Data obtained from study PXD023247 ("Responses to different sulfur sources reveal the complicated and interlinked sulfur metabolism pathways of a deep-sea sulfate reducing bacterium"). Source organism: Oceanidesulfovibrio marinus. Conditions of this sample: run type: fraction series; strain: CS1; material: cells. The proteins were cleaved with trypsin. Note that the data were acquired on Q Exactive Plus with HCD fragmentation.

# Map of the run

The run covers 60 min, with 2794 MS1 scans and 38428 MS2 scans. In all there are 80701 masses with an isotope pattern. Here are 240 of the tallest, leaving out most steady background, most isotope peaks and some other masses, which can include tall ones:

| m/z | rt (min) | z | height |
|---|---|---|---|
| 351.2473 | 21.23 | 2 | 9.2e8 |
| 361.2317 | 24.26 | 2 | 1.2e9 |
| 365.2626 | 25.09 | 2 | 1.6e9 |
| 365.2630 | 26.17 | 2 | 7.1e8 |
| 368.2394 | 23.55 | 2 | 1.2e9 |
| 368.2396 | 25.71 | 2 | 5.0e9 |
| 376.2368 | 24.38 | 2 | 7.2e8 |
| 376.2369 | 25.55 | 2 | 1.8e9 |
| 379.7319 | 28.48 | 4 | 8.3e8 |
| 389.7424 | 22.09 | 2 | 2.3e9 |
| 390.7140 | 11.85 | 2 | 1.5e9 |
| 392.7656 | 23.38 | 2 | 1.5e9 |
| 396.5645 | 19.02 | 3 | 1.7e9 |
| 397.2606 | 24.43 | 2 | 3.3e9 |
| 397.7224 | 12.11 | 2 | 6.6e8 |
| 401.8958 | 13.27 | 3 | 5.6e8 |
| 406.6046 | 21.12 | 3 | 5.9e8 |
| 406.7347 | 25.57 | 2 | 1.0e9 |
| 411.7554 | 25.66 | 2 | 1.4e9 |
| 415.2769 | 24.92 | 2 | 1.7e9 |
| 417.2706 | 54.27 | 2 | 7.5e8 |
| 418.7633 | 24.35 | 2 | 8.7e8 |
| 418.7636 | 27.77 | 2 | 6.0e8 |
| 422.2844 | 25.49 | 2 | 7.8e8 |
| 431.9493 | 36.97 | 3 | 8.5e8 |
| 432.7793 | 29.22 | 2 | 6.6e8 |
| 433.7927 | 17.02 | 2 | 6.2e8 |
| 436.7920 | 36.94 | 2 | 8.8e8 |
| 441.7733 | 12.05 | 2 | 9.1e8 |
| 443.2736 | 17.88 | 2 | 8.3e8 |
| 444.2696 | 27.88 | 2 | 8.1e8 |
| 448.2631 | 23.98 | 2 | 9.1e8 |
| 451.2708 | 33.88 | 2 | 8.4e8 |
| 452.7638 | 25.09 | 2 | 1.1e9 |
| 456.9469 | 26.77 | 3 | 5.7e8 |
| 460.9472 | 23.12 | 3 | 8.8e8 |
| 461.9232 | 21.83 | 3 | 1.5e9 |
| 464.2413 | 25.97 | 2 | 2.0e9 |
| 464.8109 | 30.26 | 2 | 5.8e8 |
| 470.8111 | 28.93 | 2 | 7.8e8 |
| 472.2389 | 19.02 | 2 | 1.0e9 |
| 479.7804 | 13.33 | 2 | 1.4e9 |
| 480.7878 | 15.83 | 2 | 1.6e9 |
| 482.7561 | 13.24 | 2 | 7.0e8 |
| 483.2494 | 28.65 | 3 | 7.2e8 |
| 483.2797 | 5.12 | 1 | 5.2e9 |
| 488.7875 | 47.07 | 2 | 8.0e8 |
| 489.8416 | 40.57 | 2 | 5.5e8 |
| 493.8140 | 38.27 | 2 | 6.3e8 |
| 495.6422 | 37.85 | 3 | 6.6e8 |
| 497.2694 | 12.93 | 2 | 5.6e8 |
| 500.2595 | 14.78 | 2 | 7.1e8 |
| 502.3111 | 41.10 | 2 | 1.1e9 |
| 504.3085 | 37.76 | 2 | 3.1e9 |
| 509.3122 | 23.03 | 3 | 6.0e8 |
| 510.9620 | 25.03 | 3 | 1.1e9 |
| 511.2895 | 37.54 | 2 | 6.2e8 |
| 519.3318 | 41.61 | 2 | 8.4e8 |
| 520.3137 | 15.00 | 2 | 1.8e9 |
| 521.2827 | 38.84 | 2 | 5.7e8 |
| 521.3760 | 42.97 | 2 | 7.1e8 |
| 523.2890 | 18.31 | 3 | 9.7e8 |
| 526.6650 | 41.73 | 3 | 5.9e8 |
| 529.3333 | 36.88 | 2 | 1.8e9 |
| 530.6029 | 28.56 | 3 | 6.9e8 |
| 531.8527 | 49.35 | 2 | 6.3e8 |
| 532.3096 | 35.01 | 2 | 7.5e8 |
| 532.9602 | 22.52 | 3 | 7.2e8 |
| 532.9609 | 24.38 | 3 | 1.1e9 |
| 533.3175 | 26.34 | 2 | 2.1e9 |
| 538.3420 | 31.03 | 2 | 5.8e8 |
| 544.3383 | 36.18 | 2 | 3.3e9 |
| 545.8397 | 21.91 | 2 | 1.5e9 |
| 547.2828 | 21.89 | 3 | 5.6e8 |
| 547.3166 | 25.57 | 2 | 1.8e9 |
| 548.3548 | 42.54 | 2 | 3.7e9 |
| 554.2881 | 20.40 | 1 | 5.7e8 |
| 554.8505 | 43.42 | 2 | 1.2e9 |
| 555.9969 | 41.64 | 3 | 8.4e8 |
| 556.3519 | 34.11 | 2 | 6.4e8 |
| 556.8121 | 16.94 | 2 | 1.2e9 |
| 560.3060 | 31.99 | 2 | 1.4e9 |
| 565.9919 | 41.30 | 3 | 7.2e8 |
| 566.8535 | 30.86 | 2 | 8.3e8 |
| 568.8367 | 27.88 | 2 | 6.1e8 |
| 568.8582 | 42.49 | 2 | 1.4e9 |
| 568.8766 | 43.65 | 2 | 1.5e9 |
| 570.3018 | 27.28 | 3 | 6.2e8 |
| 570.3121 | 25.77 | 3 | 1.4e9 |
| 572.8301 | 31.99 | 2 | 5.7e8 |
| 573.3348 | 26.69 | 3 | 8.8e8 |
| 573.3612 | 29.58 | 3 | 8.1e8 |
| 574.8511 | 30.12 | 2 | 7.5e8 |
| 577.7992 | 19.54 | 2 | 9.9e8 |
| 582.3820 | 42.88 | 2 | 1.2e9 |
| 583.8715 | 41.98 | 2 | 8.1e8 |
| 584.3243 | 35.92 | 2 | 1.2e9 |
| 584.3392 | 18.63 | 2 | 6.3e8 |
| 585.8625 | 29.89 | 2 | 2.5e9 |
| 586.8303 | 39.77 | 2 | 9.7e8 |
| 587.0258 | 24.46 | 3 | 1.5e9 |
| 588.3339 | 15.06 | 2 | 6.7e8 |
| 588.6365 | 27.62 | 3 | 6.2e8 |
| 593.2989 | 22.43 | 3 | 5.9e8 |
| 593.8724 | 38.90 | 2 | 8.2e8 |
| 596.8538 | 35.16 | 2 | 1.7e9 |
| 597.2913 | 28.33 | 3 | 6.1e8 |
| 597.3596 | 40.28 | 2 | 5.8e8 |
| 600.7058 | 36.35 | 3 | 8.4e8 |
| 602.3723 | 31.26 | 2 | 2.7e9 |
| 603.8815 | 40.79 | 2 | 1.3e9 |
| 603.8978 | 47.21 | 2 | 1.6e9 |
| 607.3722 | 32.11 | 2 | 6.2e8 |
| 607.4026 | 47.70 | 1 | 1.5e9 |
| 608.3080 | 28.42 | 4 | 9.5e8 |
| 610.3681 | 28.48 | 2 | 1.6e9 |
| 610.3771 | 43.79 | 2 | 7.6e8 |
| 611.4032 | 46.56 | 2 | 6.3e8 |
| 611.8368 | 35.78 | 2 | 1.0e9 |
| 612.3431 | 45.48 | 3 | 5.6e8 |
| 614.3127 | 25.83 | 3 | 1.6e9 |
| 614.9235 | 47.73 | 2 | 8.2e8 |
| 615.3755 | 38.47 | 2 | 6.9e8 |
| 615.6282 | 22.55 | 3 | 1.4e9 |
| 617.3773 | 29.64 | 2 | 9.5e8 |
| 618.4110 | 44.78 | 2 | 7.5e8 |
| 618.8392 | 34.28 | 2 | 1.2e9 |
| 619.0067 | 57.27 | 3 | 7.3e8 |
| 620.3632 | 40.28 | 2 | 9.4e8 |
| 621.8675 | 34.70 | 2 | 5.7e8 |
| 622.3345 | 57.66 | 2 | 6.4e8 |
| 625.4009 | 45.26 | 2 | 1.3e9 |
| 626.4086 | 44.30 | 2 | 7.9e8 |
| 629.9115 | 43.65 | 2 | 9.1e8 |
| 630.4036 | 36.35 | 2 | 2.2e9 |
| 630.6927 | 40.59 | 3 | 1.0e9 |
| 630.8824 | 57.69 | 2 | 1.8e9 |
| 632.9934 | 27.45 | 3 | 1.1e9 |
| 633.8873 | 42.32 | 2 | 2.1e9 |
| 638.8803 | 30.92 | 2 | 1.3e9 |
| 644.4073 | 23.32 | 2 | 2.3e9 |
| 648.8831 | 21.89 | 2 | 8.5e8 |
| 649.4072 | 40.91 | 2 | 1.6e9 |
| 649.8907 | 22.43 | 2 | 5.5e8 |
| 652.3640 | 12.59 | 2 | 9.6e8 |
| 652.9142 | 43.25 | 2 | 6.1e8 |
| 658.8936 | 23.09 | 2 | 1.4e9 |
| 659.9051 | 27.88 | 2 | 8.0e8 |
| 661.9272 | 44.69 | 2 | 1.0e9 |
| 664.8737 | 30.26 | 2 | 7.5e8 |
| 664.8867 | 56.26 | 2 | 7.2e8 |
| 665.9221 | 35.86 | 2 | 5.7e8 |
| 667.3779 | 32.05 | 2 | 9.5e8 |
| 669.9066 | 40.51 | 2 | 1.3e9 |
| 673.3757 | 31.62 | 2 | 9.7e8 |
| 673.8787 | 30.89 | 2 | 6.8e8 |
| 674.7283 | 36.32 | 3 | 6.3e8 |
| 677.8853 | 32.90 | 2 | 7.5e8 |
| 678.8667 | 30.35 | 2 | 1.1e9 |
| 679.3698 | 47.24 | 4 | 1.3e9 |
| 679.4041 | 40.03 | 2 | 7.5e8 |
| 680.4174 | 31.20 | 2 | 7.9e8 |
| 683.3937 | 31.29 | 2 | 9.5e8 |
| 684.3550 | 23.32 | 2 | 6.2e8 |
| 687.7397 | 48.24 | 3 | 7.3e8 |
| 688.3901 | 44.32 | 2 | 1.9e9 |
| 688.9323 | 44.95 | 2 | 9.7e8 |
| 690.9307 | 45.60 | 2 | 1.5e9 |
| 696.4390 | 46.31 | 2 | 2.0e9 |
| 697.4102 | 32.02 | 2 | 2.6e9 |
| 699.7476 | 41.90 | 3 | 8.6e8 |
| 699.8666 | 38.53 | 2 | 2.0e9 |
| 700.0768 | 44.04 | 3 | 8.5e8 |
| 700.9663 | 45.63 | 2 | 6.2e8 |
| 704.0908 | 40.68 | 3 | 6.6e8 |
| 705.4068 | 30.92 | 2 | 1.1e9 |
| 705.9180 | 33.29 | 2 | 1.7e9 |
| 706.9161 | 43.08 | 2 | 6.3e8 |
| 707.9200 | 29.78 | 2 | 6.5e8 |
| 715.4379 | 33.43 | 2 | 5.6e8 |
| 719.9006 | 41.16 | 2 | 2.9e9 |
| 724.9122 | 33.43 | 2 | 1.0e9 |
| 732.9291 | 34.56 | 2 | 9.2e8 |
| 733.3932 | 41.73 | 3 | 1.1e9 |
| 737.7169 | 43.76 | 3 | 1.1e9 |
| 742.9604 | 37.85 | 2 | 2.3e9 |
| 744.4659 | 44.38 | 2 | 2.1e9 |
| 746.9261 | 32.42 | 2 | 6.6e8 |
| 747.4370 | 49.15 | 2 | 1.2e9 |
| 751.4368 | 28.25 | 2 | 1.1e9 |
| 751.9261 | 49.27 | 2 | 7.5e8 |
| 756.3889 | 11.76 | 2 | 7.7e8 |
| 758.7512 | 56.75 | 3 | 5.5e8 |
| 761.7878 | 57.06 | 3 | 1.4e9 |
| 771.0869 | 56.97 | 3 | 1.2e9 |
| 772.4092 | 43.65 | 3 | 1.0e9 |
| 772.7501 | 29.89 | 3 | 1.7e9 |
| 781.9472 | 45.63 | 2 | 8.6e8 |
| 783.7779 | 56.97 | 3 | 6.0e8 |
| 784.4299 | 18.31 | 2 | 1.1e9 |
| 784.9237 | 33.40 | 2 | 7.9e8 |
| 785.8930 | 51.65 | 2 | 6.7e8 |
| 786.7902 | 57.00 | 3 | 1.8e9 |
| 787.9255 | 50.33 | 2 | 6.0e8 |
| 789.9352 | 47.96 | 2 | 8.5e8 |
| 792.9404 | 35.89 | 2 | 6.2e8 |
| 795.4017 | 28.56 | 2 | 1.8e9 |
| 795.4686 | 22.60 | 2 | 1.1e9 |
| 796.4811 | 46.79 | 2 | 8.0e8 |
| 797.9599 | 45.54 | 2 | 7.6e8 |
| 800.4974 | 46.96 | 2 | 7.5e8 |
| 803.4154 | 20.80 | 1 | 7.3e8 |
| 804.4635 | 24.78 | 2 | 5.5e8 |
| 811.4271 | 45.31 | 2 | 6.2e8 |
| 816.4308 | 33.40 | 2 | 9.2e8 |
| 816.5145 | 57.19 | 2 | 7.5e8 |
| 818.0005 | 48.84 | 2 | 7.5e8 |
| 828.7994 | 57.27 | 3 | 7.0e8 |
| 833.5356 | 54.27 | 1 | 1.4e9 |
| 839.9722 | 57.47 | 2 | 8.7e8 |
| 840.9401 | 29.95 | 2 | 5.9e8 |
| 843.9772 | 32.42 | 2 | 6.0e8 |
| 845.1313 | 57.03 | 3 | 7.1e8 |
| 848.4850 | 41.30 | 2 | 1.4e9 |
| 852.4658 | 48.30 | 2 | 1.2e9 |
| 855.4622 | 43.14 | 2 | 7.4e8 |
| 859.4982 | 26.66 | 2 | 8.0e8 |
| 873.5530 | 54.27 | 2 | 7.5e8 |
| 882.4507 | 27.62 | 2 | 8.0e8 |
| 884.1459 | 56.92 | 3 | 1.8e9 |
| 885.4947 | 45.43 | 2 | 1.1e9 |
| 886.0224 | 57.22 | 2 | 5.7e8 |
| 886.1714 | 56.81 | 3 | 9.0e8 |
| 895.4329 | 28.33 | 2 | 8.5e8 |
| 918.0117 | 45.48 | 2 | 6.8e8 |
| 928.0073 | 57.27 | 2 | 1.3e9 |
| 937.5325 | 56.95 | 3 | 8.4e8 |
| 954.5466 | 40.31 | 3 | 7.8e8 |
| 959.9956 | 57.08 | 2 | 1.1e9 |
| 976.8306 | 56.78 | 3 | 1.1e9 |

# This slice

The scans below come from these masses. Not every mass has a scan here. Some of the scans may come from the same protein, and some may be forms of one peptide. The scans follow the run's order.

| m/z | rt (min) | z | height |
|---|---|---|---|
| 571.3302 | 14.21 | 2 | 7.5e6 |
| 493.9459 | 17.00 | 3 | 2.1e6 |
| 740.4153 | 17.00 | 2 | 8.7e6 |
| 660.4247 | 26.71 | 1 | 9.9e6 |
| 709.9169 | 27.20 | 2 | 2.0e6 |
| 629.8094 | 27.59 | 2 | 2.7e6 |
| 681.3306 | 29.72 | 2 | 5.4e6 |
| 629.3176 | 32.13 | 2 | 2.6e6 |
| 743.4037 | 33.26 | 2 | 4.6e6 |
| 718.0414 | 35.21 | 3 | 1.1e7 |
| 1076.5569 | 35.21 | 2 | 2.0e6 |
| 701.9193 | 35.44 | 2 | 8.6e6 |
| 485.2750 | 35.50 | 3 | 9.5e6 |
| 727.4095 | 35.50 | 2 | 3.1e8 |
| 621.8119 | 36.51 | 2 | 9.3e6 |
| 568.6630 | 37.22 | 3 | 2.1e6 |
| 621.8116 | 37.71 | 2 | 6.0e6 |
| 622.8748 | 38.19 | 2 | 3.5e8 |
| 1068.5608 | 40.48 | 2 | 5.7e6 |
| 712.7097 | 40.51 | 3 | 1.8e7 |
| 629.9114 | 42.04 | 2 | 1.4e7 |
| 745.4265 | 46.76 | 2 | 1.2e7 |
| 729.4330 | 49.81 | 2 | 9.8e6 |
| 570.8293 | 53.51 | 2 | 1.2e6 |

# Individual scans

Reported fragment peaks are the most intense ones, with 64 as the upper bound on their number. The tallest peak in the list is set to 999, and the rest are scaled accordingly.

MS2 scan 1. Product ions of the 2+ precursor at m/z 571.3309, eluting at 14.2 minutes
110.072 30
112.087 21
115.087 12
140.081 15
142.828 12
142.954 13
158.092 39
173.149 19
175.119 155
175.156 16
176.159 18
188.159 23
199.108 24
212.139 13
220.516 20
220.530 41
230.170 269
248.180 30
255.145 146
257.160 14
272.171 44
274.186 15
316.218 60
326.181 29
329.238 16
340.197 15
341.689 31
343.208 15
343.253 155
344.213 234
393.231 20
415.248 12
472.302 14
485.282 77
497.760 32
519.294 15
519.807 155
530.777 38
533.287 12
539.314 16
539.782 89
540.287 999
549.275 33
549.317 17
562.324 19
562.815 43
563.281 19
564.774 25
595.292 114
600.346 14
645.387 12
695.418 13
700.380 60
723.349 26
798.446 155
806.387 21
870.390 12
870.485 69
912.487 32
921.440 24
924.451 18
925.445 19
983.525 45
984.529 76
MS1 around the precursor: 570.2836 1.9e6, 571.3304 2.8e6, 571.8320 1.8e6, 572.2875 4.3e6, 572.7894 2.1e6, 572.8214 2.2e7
Interpretation: [TMT6plex]-NPTSAVAPR
Est. probability: 0.99
Source protein: Aminotransferase (DQK91_06245, A0A6P1ZI72)
Identified fragments:
175.119: y1
272.171: y2
343.208: y3
257.160: y5^2
600.346: y6
798.446: y8
344.213: b1
700.380: b5
870.485: b7
158.092: y1-NH3
255.145: y2-NH3
326.181: y3-NH3
316.218: a1
562.324: p-H2O^2
562.815: p-NH3^2
112.087: Imm-R-NH3
230.170: cleaved tag

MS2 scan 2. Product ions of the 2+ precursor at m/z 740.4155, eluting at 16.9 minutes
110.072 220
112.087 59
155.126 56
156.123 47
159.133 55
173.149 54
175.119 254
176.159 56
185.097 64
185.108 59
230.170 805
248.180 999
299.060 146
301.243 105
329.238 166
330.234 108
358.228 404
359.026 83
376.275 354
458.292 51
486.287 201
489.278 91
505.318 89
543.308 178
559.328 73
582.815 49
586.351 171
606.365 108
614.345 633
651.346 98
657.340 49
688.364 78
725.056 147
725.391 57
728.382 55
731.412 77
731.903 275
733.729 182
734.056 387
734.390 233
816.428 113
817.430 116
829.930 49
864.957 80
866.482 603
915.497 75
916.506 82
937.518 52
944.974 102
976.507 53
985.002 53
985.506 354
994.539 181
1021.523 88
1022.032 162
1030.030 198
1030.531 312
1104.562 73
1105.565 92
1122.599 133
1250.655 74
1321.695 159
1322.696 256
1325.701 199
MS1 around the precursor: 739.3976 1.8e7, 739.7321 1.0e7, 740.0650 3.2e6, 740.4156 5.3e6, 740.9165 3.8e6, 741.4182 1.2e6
Interpretation: [TMT6plex]-QQGAPYTEK[TMT6plex]
Est. probability: 0.99
Source protein: Aminotransferase (DQK91_06245, A0A6P1ZI72)
Identified fragments:
376.275: y1
505.318: y2
606.365: y3
866.482: y5
937.518: y6
994.539: y7
1122.599: y8
358.228: b1
486.287: b2
543.308: b3
614.345: b4
1104.562: b8
1105.565: y8-NH3
330.234: a1
458.292: a2
586.351: a4
731.412: p-H2O^2
731.903: p-NH3^2
230.170: cleaved tag

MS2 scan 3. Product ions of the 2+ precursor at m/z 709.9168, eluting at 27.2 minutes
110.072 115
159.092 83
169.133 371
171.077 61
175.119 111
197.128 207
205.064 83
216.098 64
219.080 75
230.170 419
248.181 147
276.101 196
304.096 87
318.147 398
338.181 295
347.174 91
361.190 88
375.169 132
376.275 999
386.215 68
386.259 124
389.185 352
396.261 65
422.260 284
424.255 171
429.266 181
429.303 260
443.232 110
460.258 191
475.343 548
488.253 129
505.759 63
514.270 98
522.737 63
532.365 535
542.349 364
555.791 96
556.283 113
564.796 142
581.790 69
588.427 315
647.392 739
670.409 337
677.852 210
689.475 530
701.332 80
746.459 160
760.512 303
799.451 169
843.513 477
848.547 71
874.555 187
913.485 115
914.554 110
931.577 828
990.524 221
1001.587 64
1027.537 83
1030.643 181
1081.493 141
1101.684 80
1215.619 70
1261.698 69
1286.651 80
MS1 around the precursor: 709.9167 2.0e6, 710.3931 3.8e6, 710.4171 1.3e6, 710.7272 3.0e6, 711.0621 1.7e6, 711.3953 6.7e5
Interpretation: LGM[Oxidation]AVGNATLVK[TMT6plex]
Est. probability: 0.99
Source protein: Aminotransferase (DQK91_06245, A0A6P1ZI72)
Identified fragments:
376.275: y1
475.343: y2
588.427: y3
689.475: y4
760.512: y5
874.555: y6
931.577: y7
1030.643: y8
1101.684: y9
318.147: b3
389.185: b4
488.253: b5
429.266: y6-NH3^2
914.554: y7-NH3
424.255: b5-CH4SO
361.190: a4
460.258: a5
205.064: GM[Oxidation] internal
219.080: M[Oxidation]A internal
276.101: GM[Oxidation]A internal
375.169: GM[Oxidation]AV internal
230.170: cleaved tag

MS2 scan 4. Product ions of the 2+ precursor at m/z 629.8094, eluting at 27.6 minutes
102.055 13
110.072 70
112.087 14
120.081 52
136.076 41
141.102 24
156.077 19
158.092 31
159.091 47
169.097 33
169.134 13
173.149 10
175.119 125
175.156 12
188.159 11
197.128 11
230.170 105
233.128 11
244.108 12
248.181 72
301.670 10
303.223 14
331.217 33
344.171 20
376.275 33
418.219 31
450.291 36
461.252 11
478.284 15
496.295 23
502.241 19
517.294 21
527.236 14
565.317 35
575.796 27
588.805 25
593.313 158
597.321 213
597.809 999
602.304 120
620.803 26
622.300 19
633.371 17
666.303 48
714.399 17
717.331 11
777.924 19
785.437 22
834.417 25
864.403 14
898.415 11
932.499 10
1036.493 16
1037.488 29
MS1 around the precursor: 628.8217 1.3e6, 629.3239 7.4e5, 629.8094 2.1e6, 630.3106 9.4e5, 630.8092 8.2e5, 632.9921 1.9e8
Interpretation: [TMT6plex]-TFN[Deamidated]M[Oxidation]TGWR
Est. probability: 0.99
Source protein: Aminotransferase (DQK91_06245, A0A6P1ZI72)
Identified fragments:
175.119: y1
418.219: y3
666.303: y5
331.217: b1
478.284: b2
593.313: b3
898.415: b6
158.092: y1-NH3
344.171: y2-NH3
502.241: y4-NH3
602.304: y5-CH4SO
717.331: y6-CH4SO
864.403: y7-CH4SO
834.417: b6-CH4SO
303.223: a1
450.291: a2
565.317: a3
597.809: p-CH4SO^2
620.803: p-H2O^2
112.087: Imm-R-NH3
120.081: Imm-F
159.091: Imm-W
230.170: cleaved tag

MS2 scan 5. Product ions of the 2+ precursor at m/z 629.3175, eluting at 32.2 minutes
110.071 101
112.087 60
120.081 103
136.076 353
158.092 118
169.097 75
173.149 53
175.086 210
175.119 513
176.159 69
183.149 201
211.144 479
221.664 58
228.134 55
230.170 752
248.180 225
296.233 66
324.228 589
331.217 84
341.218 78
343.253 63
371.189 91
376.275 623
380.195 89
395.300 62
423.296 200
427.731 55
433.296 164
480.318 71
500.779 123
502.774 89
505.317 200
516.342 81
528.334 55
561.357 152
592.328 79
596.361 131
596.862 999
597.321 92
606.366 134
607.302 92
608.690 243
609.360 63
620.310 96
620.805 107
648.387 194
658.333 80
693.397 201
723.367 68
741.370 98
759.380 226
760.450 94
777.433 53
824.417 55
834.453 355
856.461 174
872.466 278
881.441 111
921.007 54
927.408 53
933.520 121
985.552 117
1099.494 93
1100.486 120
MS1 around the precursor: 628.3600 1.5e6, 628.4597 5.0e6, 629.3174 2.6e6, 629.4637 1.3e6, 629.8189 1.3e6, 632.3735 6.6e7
Compared with scan 4, the neutral mass is about 0.98 Da lighter. Recurring here: scan 4's b1 and y1. Shifted by that mass: that scan's b3 to 592.328.
Interpretation: [TMT6plex]-TFNM[Oxidation]TGWR
Est. probability: 0.60
Competing matches: [TMT6plex]-TFNMTGW[Oxidation]R - 0.30
Same sequence; the site is what is uncertain.
Source protein: Aminotransferase (DQK91_06245, A0A6P1ZI72)
Identified fragments for the leading candidate:
175.119: y1
927.408: y7
331.217: b1
592.328: b3
158.092: y1-NH3
620.310: p-H2O^2
620.805: p-NH3^2
112.087: Imm-R-NH3
120.081: Imm-F
230.170: cleaved tag

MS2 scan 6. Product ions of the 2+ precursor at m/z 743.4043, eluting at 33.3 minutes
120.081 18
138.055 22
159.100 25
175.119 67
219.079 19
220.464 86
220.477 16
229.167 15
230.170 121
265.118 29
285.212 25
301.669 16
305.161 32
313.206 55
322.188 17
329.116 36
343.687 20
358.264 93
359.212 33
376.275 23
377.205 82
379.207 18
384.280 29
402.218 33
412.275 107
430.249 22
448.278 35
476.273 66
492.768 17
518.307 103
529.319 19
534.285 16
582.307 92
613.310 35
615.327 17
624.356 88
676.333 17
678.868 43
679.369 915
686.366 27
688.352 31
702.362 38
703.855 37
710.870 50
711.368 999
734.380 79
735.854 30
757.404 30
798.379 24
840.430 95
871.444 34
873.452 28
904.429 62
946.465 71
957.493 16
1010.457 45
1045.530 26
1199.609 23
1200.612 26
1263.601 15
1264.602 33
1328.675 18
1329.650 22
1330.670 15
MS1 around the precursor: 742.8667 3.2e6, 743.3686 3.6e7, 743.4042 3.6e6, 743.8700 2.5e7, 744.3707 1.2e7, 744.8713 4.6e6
Interpretation: [TMT6plex]-EAVAEW[Dioxidation]YK[TMT6plex]
Est. probability: 0.35
Competing matches: anything else - 0.65
Source protein: Aminotransferase (DQK91_06245, A0A6P1ZI72), if the peptide is right
Identified fragments:
376.275: y1
757.404: y3
957.493: y5
359.212: b1
430.249: b2
529.319: b3
358.264: y1-H2O
230.170: cleaved tag

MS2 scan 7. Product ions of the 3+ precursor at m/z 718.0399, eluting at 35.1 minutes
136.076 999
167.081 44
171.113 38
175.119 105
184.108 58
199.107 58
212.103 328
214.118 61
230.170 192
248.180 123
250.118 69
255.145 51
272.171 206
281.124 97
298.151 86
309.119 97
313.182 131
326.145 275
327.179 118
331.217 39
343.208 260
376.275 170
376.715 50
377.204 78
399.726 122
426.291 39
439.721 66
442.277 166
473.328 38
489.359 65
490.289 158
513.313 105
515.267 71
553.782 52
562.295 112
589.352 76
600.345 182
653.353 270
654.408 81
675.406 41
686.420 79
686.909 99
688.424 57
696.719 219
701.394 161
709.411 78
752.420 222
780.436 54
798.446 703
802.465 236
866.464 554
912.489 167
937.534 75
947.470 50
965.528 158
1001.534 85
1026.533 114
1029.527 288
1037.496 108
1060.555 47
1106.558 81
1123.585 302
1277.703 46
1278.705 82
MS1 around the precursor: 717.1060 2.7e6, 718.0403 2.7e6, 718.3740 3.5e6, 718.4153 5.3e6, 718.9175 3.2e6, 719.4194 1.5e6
Against scan 1, the neutral mass is about 1010.45 Da heavier. The peaks in common include that scan's y1, y2, y3, y6 and y8.
Interpretation: [TMT6plex]-M[Oxidation]IYVNYPNNPTSAVAPR
Est. probability: 0.99
Source protein: Aminotransferase (DQK91_06245, A0A6P1ZI72)
Identified fragments:
175.119: y1
272.171: y2
343.208: y3
442.277: y4
513.313: y5
600.345: y6
701.394: y7
798.446: y8
399.726: y8^2
912.489: y9
1026.533: y10
1123.585: y11
562.295: y11^2
377.204: b1
490.289: b2
653.353: b3
752.420: b4
866.464: b5
1029.527: b6
255.145: y2-NH3
780.436: y8-H2O
1106.558: y11-NH3
553.782: y11-NH3^2
426.291: b2-CH4SO
589.352: b3-CH4SO
688.424: b4-CH4SO
802.465: b5-CH4SO
965.528: b6-CH4SO
1001.534: a6
171.113: AV internal
184.108: PN-CO internal
199.107: PT internal
212.103: PN internal
214.118: VN internal
326.145: PNN internal
136.076: Imm-Y
230.170: cleaved tag

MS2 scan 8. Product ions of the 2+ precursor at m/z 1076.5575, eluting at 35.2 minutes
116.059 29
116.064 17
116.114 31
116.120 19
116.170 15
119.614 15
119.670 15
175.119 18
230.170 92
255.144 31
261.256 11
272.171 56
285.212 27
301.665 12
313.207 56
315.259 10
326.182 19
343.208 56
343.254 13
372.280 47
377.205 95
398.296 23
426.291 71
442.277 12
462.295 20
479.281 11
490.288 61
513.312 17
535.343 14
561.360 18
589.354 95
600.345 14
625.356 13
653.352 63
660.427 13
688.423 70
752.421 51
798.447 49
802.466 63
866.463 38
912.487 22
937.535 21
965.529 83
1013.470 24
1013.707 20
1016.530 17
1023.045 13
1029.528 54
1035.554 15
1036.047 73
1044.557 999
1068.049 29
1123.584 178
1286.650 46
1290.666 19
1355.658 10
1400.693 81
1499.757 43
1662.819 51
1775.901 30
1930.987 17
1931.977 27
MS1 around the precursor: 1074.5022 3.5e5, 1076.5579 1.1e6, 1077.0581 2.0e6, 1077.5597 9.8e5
The same neutral mass as scan 7, in a different charge state and at about the same time. The peaks in common include that scan's y2, y3, y4, y5, y6, y8, y9 and y11.
Interpretation: [TMT6plex]-M[Oxidation]IYVNYPNNPTSAVAPR
Est. probability: 0.99
Source protein: Aminotransferase (DQK91_06245, A0A6P1ZI72)
Identified fragments:
175.119: y1
272.171: y2
343.208: y3
442.277: y4
513.312: y5
600.345: y6
798.447: y8
912.487: y9
1123.584: y11
1286.650: y12
1400.693: y13
1499.757: y14
1662.819: y15
1775.901: y16
377.205: b1
490.288: b2
653.352: b3
752.421: b4
866.463: b5
1029.528: b6
255.144: y2-NH3
326.182: y3-NH3
426.291: b2-CH4SO
589.354: b3-CH4SO
688.423: b4-CH4SO
802.466: b5-CH4SO
965.529: b6-CH4SO
1290.666: b9-CH4SO
462.295: a2
625.356: a3
1044.557: p-CH4SO^2
1068.049: p-NH3^2
230.170: cleaved tag

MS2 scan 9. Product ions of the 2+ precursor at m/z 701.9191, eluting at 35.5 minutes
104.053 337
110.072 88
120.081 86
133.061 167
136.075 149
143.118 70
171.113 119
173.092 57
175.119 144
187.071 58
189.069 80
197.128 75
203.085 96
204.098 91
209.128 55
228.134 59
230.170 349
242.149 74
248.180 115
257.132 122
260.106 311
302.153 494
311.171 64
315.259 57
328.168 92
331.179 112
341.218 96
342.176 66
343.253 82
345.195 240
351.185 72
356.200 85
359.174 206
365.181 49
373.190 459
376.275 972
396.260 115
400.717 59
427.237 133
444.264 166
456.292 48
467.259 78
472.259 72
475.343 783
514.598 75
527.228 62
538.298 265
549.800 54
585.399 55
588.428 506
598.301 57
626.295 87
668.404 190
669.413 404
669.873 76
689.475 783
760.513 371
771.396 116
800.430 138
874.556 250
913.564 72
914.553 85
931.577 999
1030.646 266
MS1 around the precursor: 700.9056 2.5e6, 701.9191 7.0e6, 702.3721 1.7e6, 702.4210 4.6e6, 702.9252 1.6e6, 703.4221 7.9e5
Against scan 3, the neutral mass is about 16.00 Da lighter. The peaks in common include scan 3's y1, y2, y3, y4, y5, y6, y7 and y8. Shifted by that mass: scan 3's b3 to 302.153, b4 to 373.190, b5 to 472.259.
Interpretation: LGMAVGNATLVK[TMT6plex]
Est. probability: 0.99
Source protein: Aminotransferase (DQK91_06245, A0A6P1ZI72)
Identified fragments:
376.275: y1
475.343: y2
588.428: y3
689.475: y4
760.513: y5
874.556: y6
931.577: y7
1030.646: y8
171.113: b2
302.153: b3
373.190: b4
472.259: b5
913.564: y7-H2O
914.553: y7-NH3
626.295: b7-NH3
143.118: a2
345.195: a4
444.264: a5
173.092: AT internal
189.069: GM internal
203.085: MA internal
228.134: AVG internal
260.106: GMA internal
342.176: AVGN internal
359.174: GMAV internal
104.053: Imm-M
230.170: cleaved tag

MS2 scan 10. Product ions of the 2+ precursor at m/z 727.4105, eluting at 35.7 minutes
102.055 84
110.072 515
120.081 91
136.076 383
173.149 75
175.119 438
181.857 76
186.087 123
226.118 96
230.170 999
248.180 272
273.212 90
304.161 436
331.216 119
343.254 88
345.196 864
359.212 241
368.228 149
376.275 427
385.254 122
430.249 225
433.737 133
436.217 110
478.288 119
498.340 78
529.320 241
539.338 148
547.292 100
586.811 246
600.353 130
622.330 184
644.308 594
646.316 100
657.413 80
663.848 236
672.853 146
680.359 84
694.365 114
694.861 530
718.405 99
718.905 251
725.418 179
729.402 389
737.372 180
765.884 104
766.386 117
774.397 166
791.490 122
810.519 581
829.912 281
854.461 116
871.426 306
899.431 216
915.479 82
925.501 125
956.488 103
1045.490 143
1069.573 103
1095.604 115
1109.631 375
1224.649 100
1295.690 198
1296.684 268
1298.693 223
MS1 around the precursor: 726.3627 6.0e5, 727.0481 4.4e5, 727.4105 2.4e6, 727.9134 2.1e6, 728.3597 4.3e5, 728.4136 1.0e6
Interpretation: [TMT6plex]-EAVAEWYK[TMT6plex]
Est. probability: 0.99
Source protein: Aminotransferase (DQK91_06245, A0A6P1ZI72)
Identified fragments:
376.275: y1
539.338: y2
725.418: y3
854.461: y4
925.501: y5
1095.604: y7
359.212: b1
430.249: b2
529.320: b3
600.353: b4
729.402: b5
915.479: b6
331.216: a1
718.405: p-H2O^2
718.905: p-NH3^2
102.055: Imm-E
136.076: Imm-Y
230.170: cleaved tag

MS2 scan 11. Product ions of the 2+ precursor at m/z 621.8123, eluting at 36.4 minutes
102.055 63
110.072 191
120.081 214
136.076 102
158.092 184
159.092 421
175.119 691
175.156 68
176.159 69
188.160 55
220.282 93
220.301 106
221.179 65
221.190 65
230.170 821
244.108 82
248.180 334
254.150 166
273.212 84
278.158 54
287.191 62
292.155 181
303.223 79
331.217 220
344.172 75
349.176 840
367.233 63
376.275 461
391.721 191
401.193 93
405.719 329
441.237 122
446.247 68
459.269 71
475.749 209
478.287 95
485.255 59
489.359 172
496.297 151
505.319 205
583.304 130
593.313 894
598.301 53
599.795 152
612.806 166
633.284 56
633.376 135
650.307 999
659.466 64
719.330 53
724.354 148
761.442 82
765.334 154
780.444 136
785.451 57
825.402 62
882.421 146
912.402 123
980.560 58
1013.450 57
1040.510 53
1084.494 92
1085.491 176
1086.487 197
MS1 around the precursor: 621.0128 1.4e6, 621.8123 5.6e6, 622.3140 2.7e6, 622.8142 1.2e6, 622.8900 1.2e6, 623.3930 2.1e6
Compared with scan 4, the neutral mass is about 15.99 Da lighter. Recurring here: that scan's b1, b2, b3 and y1. Shifted by that mass: that scan's b6 to 882.421, y5 to 650.307.
Interpretation: [TMT6plex]-TFN[Deamidated]MTGWR
Est. probability: 0.99
Source protein: Aminotransferase (DQK91_06245, A0A6P1ZI72)
Identified fragments:
175.119: y1
650.307: y5
765.334: y6
912.402: y7
331.217: b1
478.287: b2
593.313: b3
724.354: b4
825.402: b5
882.421: b6
158.092: y1-NH3
344.172: y2-NH3
401.193: y3-NH3
633.284: y5-NH3
303.223: a1
612.806: p-H2O^2
244.108: GW internal
120.081: Imm-F
159.092: Imm-W
230.170: cleaved tag

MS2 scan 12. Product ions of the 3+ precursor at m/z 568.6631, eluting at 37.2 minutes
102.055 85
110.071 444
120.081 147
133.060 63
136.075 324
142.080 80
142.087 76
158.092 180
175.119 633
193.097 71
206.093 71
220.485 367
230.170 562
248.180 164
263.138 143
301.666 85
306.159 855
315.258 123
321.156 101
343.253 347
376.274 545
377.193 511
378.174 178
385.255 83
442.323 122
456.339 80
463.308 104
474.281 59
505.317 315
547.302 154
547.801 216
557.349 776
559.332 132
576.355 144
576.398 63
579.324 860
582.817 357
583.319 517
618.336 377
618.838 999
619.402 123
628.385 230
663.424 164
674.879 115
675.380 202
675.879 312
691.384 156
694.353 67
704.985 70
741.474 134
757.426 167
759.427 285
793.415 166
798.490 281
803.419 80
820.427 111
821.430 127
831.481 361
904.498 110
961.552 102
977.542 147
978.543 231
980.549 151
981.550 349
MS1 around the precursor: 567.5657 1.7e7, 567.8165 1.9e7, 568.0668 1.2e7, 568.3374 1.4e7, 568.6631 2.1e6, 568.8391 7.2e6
Interpretation: [TMT6plex]-DVAIEFHSLSK[TMT6plex]
Est. probability: 0.85
Competing matches: anything else - 0.15
Source protein: Aminotransferase (DQK91_06245, A0A6P1ZI72)
Identified fragments:
376.274: y1
463.308: y2
576.398: y3
663.424: y4
474.281: y6^2
628.385: b4
757.426: b5
904.498: b6
102.055: Imm-E
110.071: Imm-H
120.081: Imm-F
230.170: cleaved tag

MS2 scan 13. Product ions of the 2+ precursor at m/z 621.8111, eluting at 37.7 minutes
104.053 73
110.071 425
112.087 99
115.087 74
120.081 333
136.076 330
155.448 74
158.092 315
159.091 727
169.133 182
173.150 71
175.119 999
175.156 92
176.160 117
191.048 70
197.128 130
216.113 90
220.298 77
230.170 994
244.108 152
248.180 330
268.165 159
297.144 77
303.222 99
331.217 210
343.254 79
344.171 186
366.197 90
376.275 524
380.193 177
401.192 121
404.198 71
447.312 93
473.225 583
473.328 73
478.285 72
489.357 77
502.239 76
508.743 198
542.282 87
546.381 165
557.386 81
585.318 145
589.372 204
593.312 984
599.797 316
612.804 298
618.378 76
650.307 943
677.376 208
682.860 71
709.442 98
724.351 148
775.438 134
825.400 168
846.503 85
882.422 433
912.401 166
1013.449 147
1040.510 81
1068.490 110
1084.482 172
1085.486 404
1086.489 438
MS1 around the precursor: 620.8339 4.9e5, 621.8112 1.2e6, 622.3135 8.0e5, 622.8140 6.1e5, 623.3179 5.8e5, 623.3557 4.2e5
Same precursor as scan 11. The peaks in common include scan 11's b2, b3, b4, b5, b6, y1, y5 and y7.
Interpretation: [TMT6plex]-TFN[Deamidated]MTGWR
Est. probability: 0.99
Source protein: Aminotransferase (DQK91_06245, A0A6P1ZI72)
Identified fragments:
175.119: y1
650.307: y5
912.401: y7
331.217: b1
478.285: b2
593.312: b3
724.351: b4
825.400: b5
882.422: b6
1068.490: b7
158.092: y1-NH3
344.171: y2-NH3
401.192: y3-NH3
502.239: y4-NH3
303.222: a1
1040.510: a7
612.804: p-H2O^2
216.113: GW-CO internal
244.108: GW internal
104.053: Imm-M
112.087: Imm-R-NH3
120.081: Imm-F
159.091: Imm-W
230.170: cleaved tag

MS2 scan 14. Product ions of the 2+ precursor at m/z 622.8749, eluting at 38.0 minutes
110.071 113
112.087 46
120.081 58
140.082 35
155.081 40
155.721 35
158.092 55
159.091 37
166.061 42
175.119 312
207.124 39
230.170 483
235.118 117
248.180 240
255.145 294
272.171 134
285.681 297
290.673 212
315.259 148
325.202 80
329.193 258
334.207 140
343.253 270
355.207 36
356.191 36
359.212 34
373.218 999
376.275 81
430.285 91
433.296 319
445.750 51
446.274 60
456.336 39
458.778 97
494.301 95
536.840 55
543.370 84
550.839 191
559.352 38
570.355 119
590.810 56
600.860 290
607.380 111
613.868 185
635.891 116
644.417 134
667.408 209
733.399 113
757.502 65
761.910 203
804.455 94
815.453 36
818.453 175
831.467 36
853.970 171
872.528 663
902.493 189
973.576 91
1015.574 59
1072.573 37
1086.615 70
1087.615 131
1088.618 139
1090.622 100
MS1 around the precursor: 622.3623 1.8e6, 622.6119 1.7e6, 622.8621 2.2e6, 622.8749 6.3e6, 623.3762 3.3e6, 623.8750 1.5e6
Interpretation: [TMT6plex]-ISLTIDTPR
Est. probability: 0.99
Source protein: Aminotransferase (DQK91_06245, A0A6P1ZI72)
Identified fragments:
175.119: y1
272.171: y2
373.218: y3
815.453: y7
902.493: y8
343.253: b1
430.285: b2
543.370: b3
644.417: b4
757.502: b5
872.528: b6
973.576: b7
158.092: y1-NH3
255.145: y2-NH3
355.207: y3-H2O
356.191: y3-NH3
315.259: a1
613.868: p-H2O^2
112.087: Imm-R-NH3
230.170: cleaved tag

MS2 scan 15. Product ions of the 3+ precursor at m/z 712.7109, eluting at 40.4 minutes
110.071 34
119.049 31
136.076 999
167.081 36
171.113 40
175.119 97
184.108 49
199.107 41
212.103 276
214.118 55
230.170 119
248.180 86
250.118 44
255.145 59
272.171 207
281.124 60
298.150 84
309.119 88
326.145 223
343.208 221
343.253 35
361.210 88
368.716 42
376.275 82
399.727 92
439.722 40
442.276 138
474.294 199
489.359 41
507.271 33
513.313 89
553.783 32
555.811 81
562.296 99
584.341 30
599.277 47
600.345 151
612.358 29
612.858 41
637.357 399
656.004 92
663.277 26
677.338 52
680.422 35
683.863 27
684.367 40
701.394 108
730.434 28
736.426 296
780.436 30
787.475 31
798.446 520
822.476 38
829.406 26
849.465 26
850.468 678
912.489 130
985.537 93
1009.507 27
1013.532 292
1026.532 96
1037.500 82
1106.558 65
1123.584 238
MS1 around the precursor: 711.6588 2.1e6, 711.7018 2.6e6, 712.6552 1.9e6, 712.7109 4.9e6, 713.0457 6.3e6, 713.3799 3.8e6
Compared with scan 7, this peptide measures about 15.99 Da lighter. Shared peaks include that scan's y6, y7, y8, y8^2, y9, y10, y11 and y11^2. Shifted by that mass: that scan's b1 to 361.210, b2 to 474.294, b3 to 637.357, b4 to 736.426, b5 to 850.468.
Interpretation: [TMT6plex]-MIYVNYPNNPTSAVAPR
Est. probability: 0.99
Source protein: Aminotransferase (DQK91_06245, A0A6P1ZI72)
Identified fragments:
175.119: y1
272.171: y2
343.208: y3
442.276: y4
513.313: y5
600.345: y6
701.394: y7
798.446: y8
399.727: y8^2
912.489: y9
1026.532: y10
1123.584: y11
562.296: y11^2
361.210: b1
474.294: b2
637.357: b3
736.426: b4
850.468: b5
1013.532: b6
255.145: y2-NH3
684.367: y7-NH3
780.436: y8-H2O
1009.507: y10-NH3
1106.558: y11-NH3
553.783: y11-NH3^2
822.476: a5
985.537: a6
171.113: AV internal
184.108: PN-CO internal
199.107: PT internal
212.103: PN internal
214.118: VN internal
326.145: PNN internal
136.076: Imm-Y
230.170: cleaved tag

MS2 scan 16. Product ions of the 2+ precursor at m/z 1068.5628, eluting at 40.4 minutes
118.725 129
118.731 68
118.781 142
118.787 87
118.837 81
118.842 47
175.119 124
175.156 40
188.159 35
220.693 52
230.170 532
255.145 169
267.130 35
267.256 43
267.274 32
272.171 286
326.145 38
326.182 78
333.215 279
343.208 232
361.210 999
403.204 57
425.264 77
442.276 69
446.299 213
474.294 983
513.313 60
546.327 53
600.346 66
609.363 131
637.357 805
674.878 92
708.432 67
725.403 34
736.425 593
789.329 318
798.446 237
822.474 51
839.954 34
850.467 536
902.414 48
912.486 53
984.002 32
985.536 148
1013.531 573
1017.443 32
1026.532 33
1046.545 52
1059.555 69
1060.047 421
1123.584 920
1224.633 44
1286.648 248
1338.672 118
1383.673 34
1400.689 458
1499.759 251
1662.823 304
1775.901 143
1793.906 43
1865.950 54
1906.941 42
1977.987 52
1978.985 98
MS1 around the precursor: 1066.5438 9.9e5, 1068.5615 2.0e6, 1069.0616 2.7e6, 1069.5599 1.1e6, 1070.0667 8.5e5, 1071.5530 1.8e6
Same neutral mass as scan 15, at another charge and at about the same time. Recurring here: that scan's y3, y4, y5, y6, y8, y9, y10 and y11.
Interpretation: [TMT6plex]-MIYVNYPNNPTSAVAPR
Est. probability: 0.99
Source protein: Aminotransferase (DQK91_06245, A0A6P1ZI72)
Identified fragments:
175.119: y1
272.171: y2
343.208: y3
442.276: y4
513.313: y5
600.346: y6
798.446: y8
912.486: y9
1026.532: y10
1123.584: y11
1286.648: y12
1400.689: y13
1499.759: y14
1662.823: y15
1775.901: y16
361.210: b1
474.294: b2
637.357: b3
736.425: b4
850.467: b5
1013.531: b6
1224.633: b8
1338.672: b9
1793.906: b14
255.145: y2-NH3
326.182: y3-NH3
1383.673: y13-NH3
333.215: a1
446.299: a2
609.363: a3
708.432: a4
822.474: a5
985.536: a6
1059.555: p-H2O^2
1060.047: p-NH3^2
326.145: PNN internal
230.170: cleaved tag

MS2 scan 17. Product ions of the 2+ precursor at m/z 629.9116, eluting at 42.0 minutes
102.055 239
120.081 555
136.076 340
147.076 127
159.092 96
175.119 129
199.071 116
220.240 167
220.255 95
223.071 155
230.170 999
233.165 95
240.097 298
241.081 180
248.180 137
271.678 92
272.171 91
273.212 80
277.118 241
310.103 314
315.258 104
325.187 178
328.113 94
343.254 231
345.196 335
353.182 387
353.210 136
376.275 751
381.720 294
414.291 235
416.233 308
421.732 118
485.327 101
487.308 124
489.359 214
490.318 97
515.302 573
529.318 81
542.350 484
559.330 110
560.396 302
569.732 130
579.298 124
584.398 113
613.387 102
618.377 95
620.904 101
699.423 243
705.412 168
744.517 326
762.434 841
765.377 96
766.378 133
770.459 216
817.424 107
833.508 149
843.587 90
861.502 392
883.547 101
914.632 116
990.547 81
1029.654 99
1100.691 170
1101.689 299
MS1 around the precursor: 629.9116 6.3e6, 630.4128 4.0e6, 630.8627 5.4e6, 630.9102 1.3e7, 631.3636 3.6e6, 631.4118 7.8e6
Interpretation: [TMT6plex]-DAVLAALK[TMT6plex]
Est. probability: 0.99
Source protein: Aminotransferase (DQK91_06245, A0A6P1ZI72)
Identified fragments:
376.275: y1
489.359: y2
560.396: y3
744.517: y5
843.587: y6
345.196: b1
416.233: b2
515.302: b3
699.423: b5
770.459: b6
883.547: b7
487.308: a3
620.904: p-H2O^2
230.170: cleaved tag

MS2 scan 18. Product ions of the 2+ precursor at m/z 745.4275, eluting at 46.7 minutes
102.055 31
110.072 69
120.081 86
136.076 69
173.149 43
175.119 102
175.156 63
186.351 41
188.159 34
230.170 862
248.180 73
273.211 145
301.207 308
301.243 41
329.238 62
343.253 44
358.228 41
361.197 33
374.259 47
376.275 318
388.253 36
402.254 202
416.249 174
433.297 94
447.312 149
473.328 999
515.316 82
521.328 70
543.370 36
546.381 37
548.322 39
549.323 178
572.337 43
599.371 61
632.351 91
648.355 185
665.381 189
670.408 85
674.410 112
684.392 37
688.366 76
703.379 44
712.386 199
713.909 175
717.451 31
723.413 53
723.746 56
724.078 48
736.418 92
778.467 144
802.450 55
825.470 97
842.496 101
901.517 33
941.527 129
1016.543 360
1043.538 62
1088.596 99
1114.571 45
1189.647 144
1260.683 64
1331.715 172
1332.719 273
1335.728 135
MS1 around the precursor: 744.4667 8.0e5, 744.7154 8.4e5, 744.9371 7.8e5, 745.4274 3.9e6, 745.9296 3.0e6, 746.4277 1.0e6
Interpretation: [TMT6plex]-ATFYIW[Dioxidation]AK[TMT6plex]
Est. probability: 0.90
Source protein: Aminotransferase (DQK91_06245, A0A6P1ZI72)
Identified fragments:
376.275: y1
447.312: y2
665.381: y3
778.467: y4
941.527: y5
1088.596: y6
1189.647: y7
301.207: b1
402.254: b2
549.323: b3
712.386: b4
825.470: b5
1043.538: b6
1114.571: b7
648.355: y3-NH3
273.211: a1
374.259: a2
521.328: a3
684.392: a4
736.418: p-H2O^2
120.081: Imm-F
136.076: Imm-Y
230.170: cleaved tag

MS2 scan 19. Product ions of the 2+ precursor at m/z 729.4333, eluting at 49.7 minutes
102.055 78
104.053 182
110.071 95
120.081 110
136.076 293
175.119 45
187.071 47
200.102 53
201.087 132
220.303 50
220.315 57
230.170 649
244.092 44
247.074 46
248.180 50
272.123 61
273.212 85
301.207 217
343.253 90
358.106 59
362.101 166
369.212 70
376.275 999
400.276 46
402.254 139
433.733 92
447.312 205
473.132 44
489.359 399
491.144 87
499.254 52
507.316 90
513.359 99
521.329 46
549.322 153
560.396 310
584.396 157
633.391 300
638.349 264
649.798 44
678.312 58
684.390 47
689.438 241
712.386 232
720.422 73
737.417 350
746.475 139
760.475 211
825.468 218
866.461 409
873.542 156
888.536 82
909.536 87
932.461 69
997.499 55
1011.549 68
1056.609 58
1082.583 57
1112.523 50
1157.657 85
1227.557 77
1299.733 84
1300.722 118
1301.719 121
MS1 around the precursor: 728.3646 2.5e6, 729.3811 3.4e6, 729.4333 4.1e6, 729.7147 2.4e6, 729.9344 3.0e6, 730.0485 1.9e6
Relative to scan 18, the neutral mass is about 31.99 Da lighter. Shared peaks include that scan's b1, b2, b3, b4, b5, y1 and y2. Moved by the same mass: scan 18's b6 to 1011.549, b7 to 1082.583, y3 to 633.391, y4 to 746.475, y5 to 909.536.
Interpretation: [TMT6plex]-ATFYIWAK[TMT6plex]
Est. probability: 0.99
Source protein: Aminotransferase (DQK91_06245, A0A6P1ZI72)
Identified fragments:
376.275: y1
447.312: y2
633.391: y3
746.475: y4
909.536: y5
1056.609: y6
1157.657: y7
301.207: b1
402.254: b2
549.322: b3
712.386: b4
825.468: b5
1011.549: b6
1082.583: b7
273.212: a1
521.329: a3
684.390: a4
720.422: p-H2O^2
120.081: Imm-F
136.076: Imm-Y
230.170: cleaved tag
Probably mixed in: [TMT6plex]-GFGFVEMDDAGAAEAIK[TMT6plex] [z=3] - y2 489.359, y3 560.396, b4 638.349, y4 689.438, b5 737.417, y5 760.475, b6 866.461, y7 888.536, b7 997.499, b8 1112.523, b9 1227.557

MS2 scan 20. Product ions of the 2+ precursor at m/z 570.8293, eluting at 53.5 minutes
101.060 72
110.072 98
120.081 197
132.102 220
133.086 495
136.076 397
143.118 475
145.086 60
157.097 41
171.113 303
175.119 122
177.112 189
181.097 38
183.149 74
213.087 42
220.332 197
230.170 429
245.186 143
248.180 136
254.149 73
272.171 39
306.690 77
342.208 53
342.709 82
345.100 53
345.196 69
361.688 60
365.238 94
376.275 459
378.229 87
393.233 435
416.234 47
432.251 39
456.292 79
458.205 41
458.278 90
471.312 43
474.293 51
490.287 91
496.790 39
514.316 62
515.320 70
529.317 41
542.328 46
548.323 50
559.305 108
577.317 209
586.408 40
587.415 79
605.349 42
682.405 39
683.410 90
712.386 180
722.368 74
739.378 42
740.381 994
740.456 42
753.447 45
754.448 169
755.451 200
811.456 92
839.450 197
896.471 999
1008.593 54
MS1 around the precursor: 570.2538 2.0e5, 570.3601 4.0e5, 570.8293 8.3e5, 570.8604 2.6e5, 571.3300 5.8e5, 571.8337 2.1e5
Interpretation: [TMT6plex]-YPSYVGLL
Est. probability: 0.99
Source protein: Aminotransferase (DQK91_06245, A0A6P1ZI72)
Identified fragments:
132.102: y1
245.186: y2
393.233: b1
490.287: b2
577.317: b3
740.381: b4
839.450: b5
896.471: b6
559.305: b3-H2O
722.368: b4-H2O
365.238: a1
712.386: a4
811.456: a5
143.118: GL-CO internal
157.097: VG internal
171.113: GL internal
136.076: Imm-Y
230.170: cleaved tag

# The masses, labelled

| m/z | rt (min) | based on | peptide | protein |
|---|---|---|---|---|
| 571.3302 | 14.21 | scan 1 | [TMT6plex]-NPTSAVAPR | Aminotransferase (A0A6P1ZI72) |
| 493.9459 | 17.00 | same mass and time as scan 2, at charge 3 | [TMT6plex]-QQGAPYTEK[TMT6plex] | Aminotransferase (A0A6P1ZI72) |
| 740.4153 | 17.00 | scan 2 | [TMT6plex]-QQGAPYTEK[TMT6plex] | Aminotransferase (A0A6P1ZI72) |
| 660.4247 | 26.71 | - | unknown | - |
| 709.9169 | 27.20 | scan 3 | LGM[Oxidation]AVGNATLVK[TMT6plex] | Aminotransferase (A0A6P1ZI72) |
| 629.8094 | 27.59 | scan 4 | [TMT6plex]-TFN[Deamidated]M[Oxidation]TGWR | Aminotransferase (A0A6P1ZI72) |
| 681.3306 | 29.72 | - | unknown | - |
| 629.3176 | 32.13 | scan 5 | [TMT6plex]-TFNM[Oxidation]TGWR (site uncertain) | Aminotransferase (A0A6P1ZI72) |
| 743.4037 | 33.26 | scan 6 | [TMT6plex]-EAVAEW[Dioxidation]YK[TMT6plex] (only a guess) | Aminotransferase (A0A6P1ZI72), if the peptide is right |
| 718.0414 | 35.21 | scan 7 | [TMT6plex]-M[Oxidation]IYVNYPNNPTSAVAPR | Aminotransferase (A0A6P1ZI72) |
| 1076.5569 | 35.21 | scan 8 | [TMT6plex]-M[Oxidation]IYVNYPNNPTSAVAPR | Aminotransferase (A0A6P1ZI72) |
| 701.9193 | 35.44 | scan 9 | LGMAVGNATLVK[TMT6plex] | Aminotransferase (A0A6P1ZI72) |
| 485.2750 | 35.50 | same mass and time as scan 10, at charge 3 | [TMT6plex]-EAVAEWYK[TMT6plex] | Aminotransferase (A0A6P1ZI72) |
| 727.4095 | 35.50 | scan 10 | [TMT6plex]-EAVAEWYK[TMT6plex] | Aminotransferase (A0A6P1ZI72) |
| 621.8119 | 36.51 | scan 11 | [TMT6plex]-TFN[Deamidated]MTGWR | Aminotransferase (A0A6P1ZI72) |
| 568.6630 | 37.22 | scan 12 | [TMT6plex]-DVAIEFHSLSK[TMT6plex] | Aminotransferase (A0A6P1ZI72) |
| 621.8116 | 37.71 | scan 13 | [TMT6plex]-TFN[Deamidated]MTGWR | Aminotransferase (A0A6P1ZI72) |
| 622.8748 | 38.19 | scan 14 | [TMT6plex]-ISLTIDTPR | Aminotransferase (A0A6P1ZI72) |
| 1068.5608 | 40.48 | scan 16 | [TMT6plex]-MIYVNYPNNPTSAVAPR | Aminotransferase (A0A6P1ZI72) |
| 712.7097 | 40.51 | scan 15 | [TMT6plex]-MIYVNYPNNPTSAVAPR | Aminotransferase (A0A6P1ZI72) |
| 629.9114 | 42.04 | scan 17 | [TMT6plex]-DAVLAALK[TMT6plex] | Aminotransferase (A0A6P1ZI72) |
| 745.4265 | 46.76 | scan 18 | [TMT6plex]-ATFYIW[Dioxidation]AK[TMT6plex] | Aminotransferase (A0A6P1ZI72) |
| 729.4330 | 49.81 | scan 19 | [TMT6plex]-ATFYIWAK[TMT6plex] | Aminotransferase (A0A6P1ZI72) |
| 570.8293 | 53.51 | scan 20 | [TMT6plex]-YPSYVGLL | Aminotransferase (A0A6P1ZI72) |

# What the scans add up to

- Scans 1, 2, 3, 4, 5, 7, 8, 9, 10, 11, 12, 13, 14, 15, 16, 17, 18, 19 and 20: 11 peptides of Aminotransferase (DQK91_06245, A0A6P1ZI72). These scans cover residues 67-74, 78-85, 172-188, 233-263, 289-297, 307-314, 325-332 and 371-379 of its 390 residues. Scan 6 may belong here too.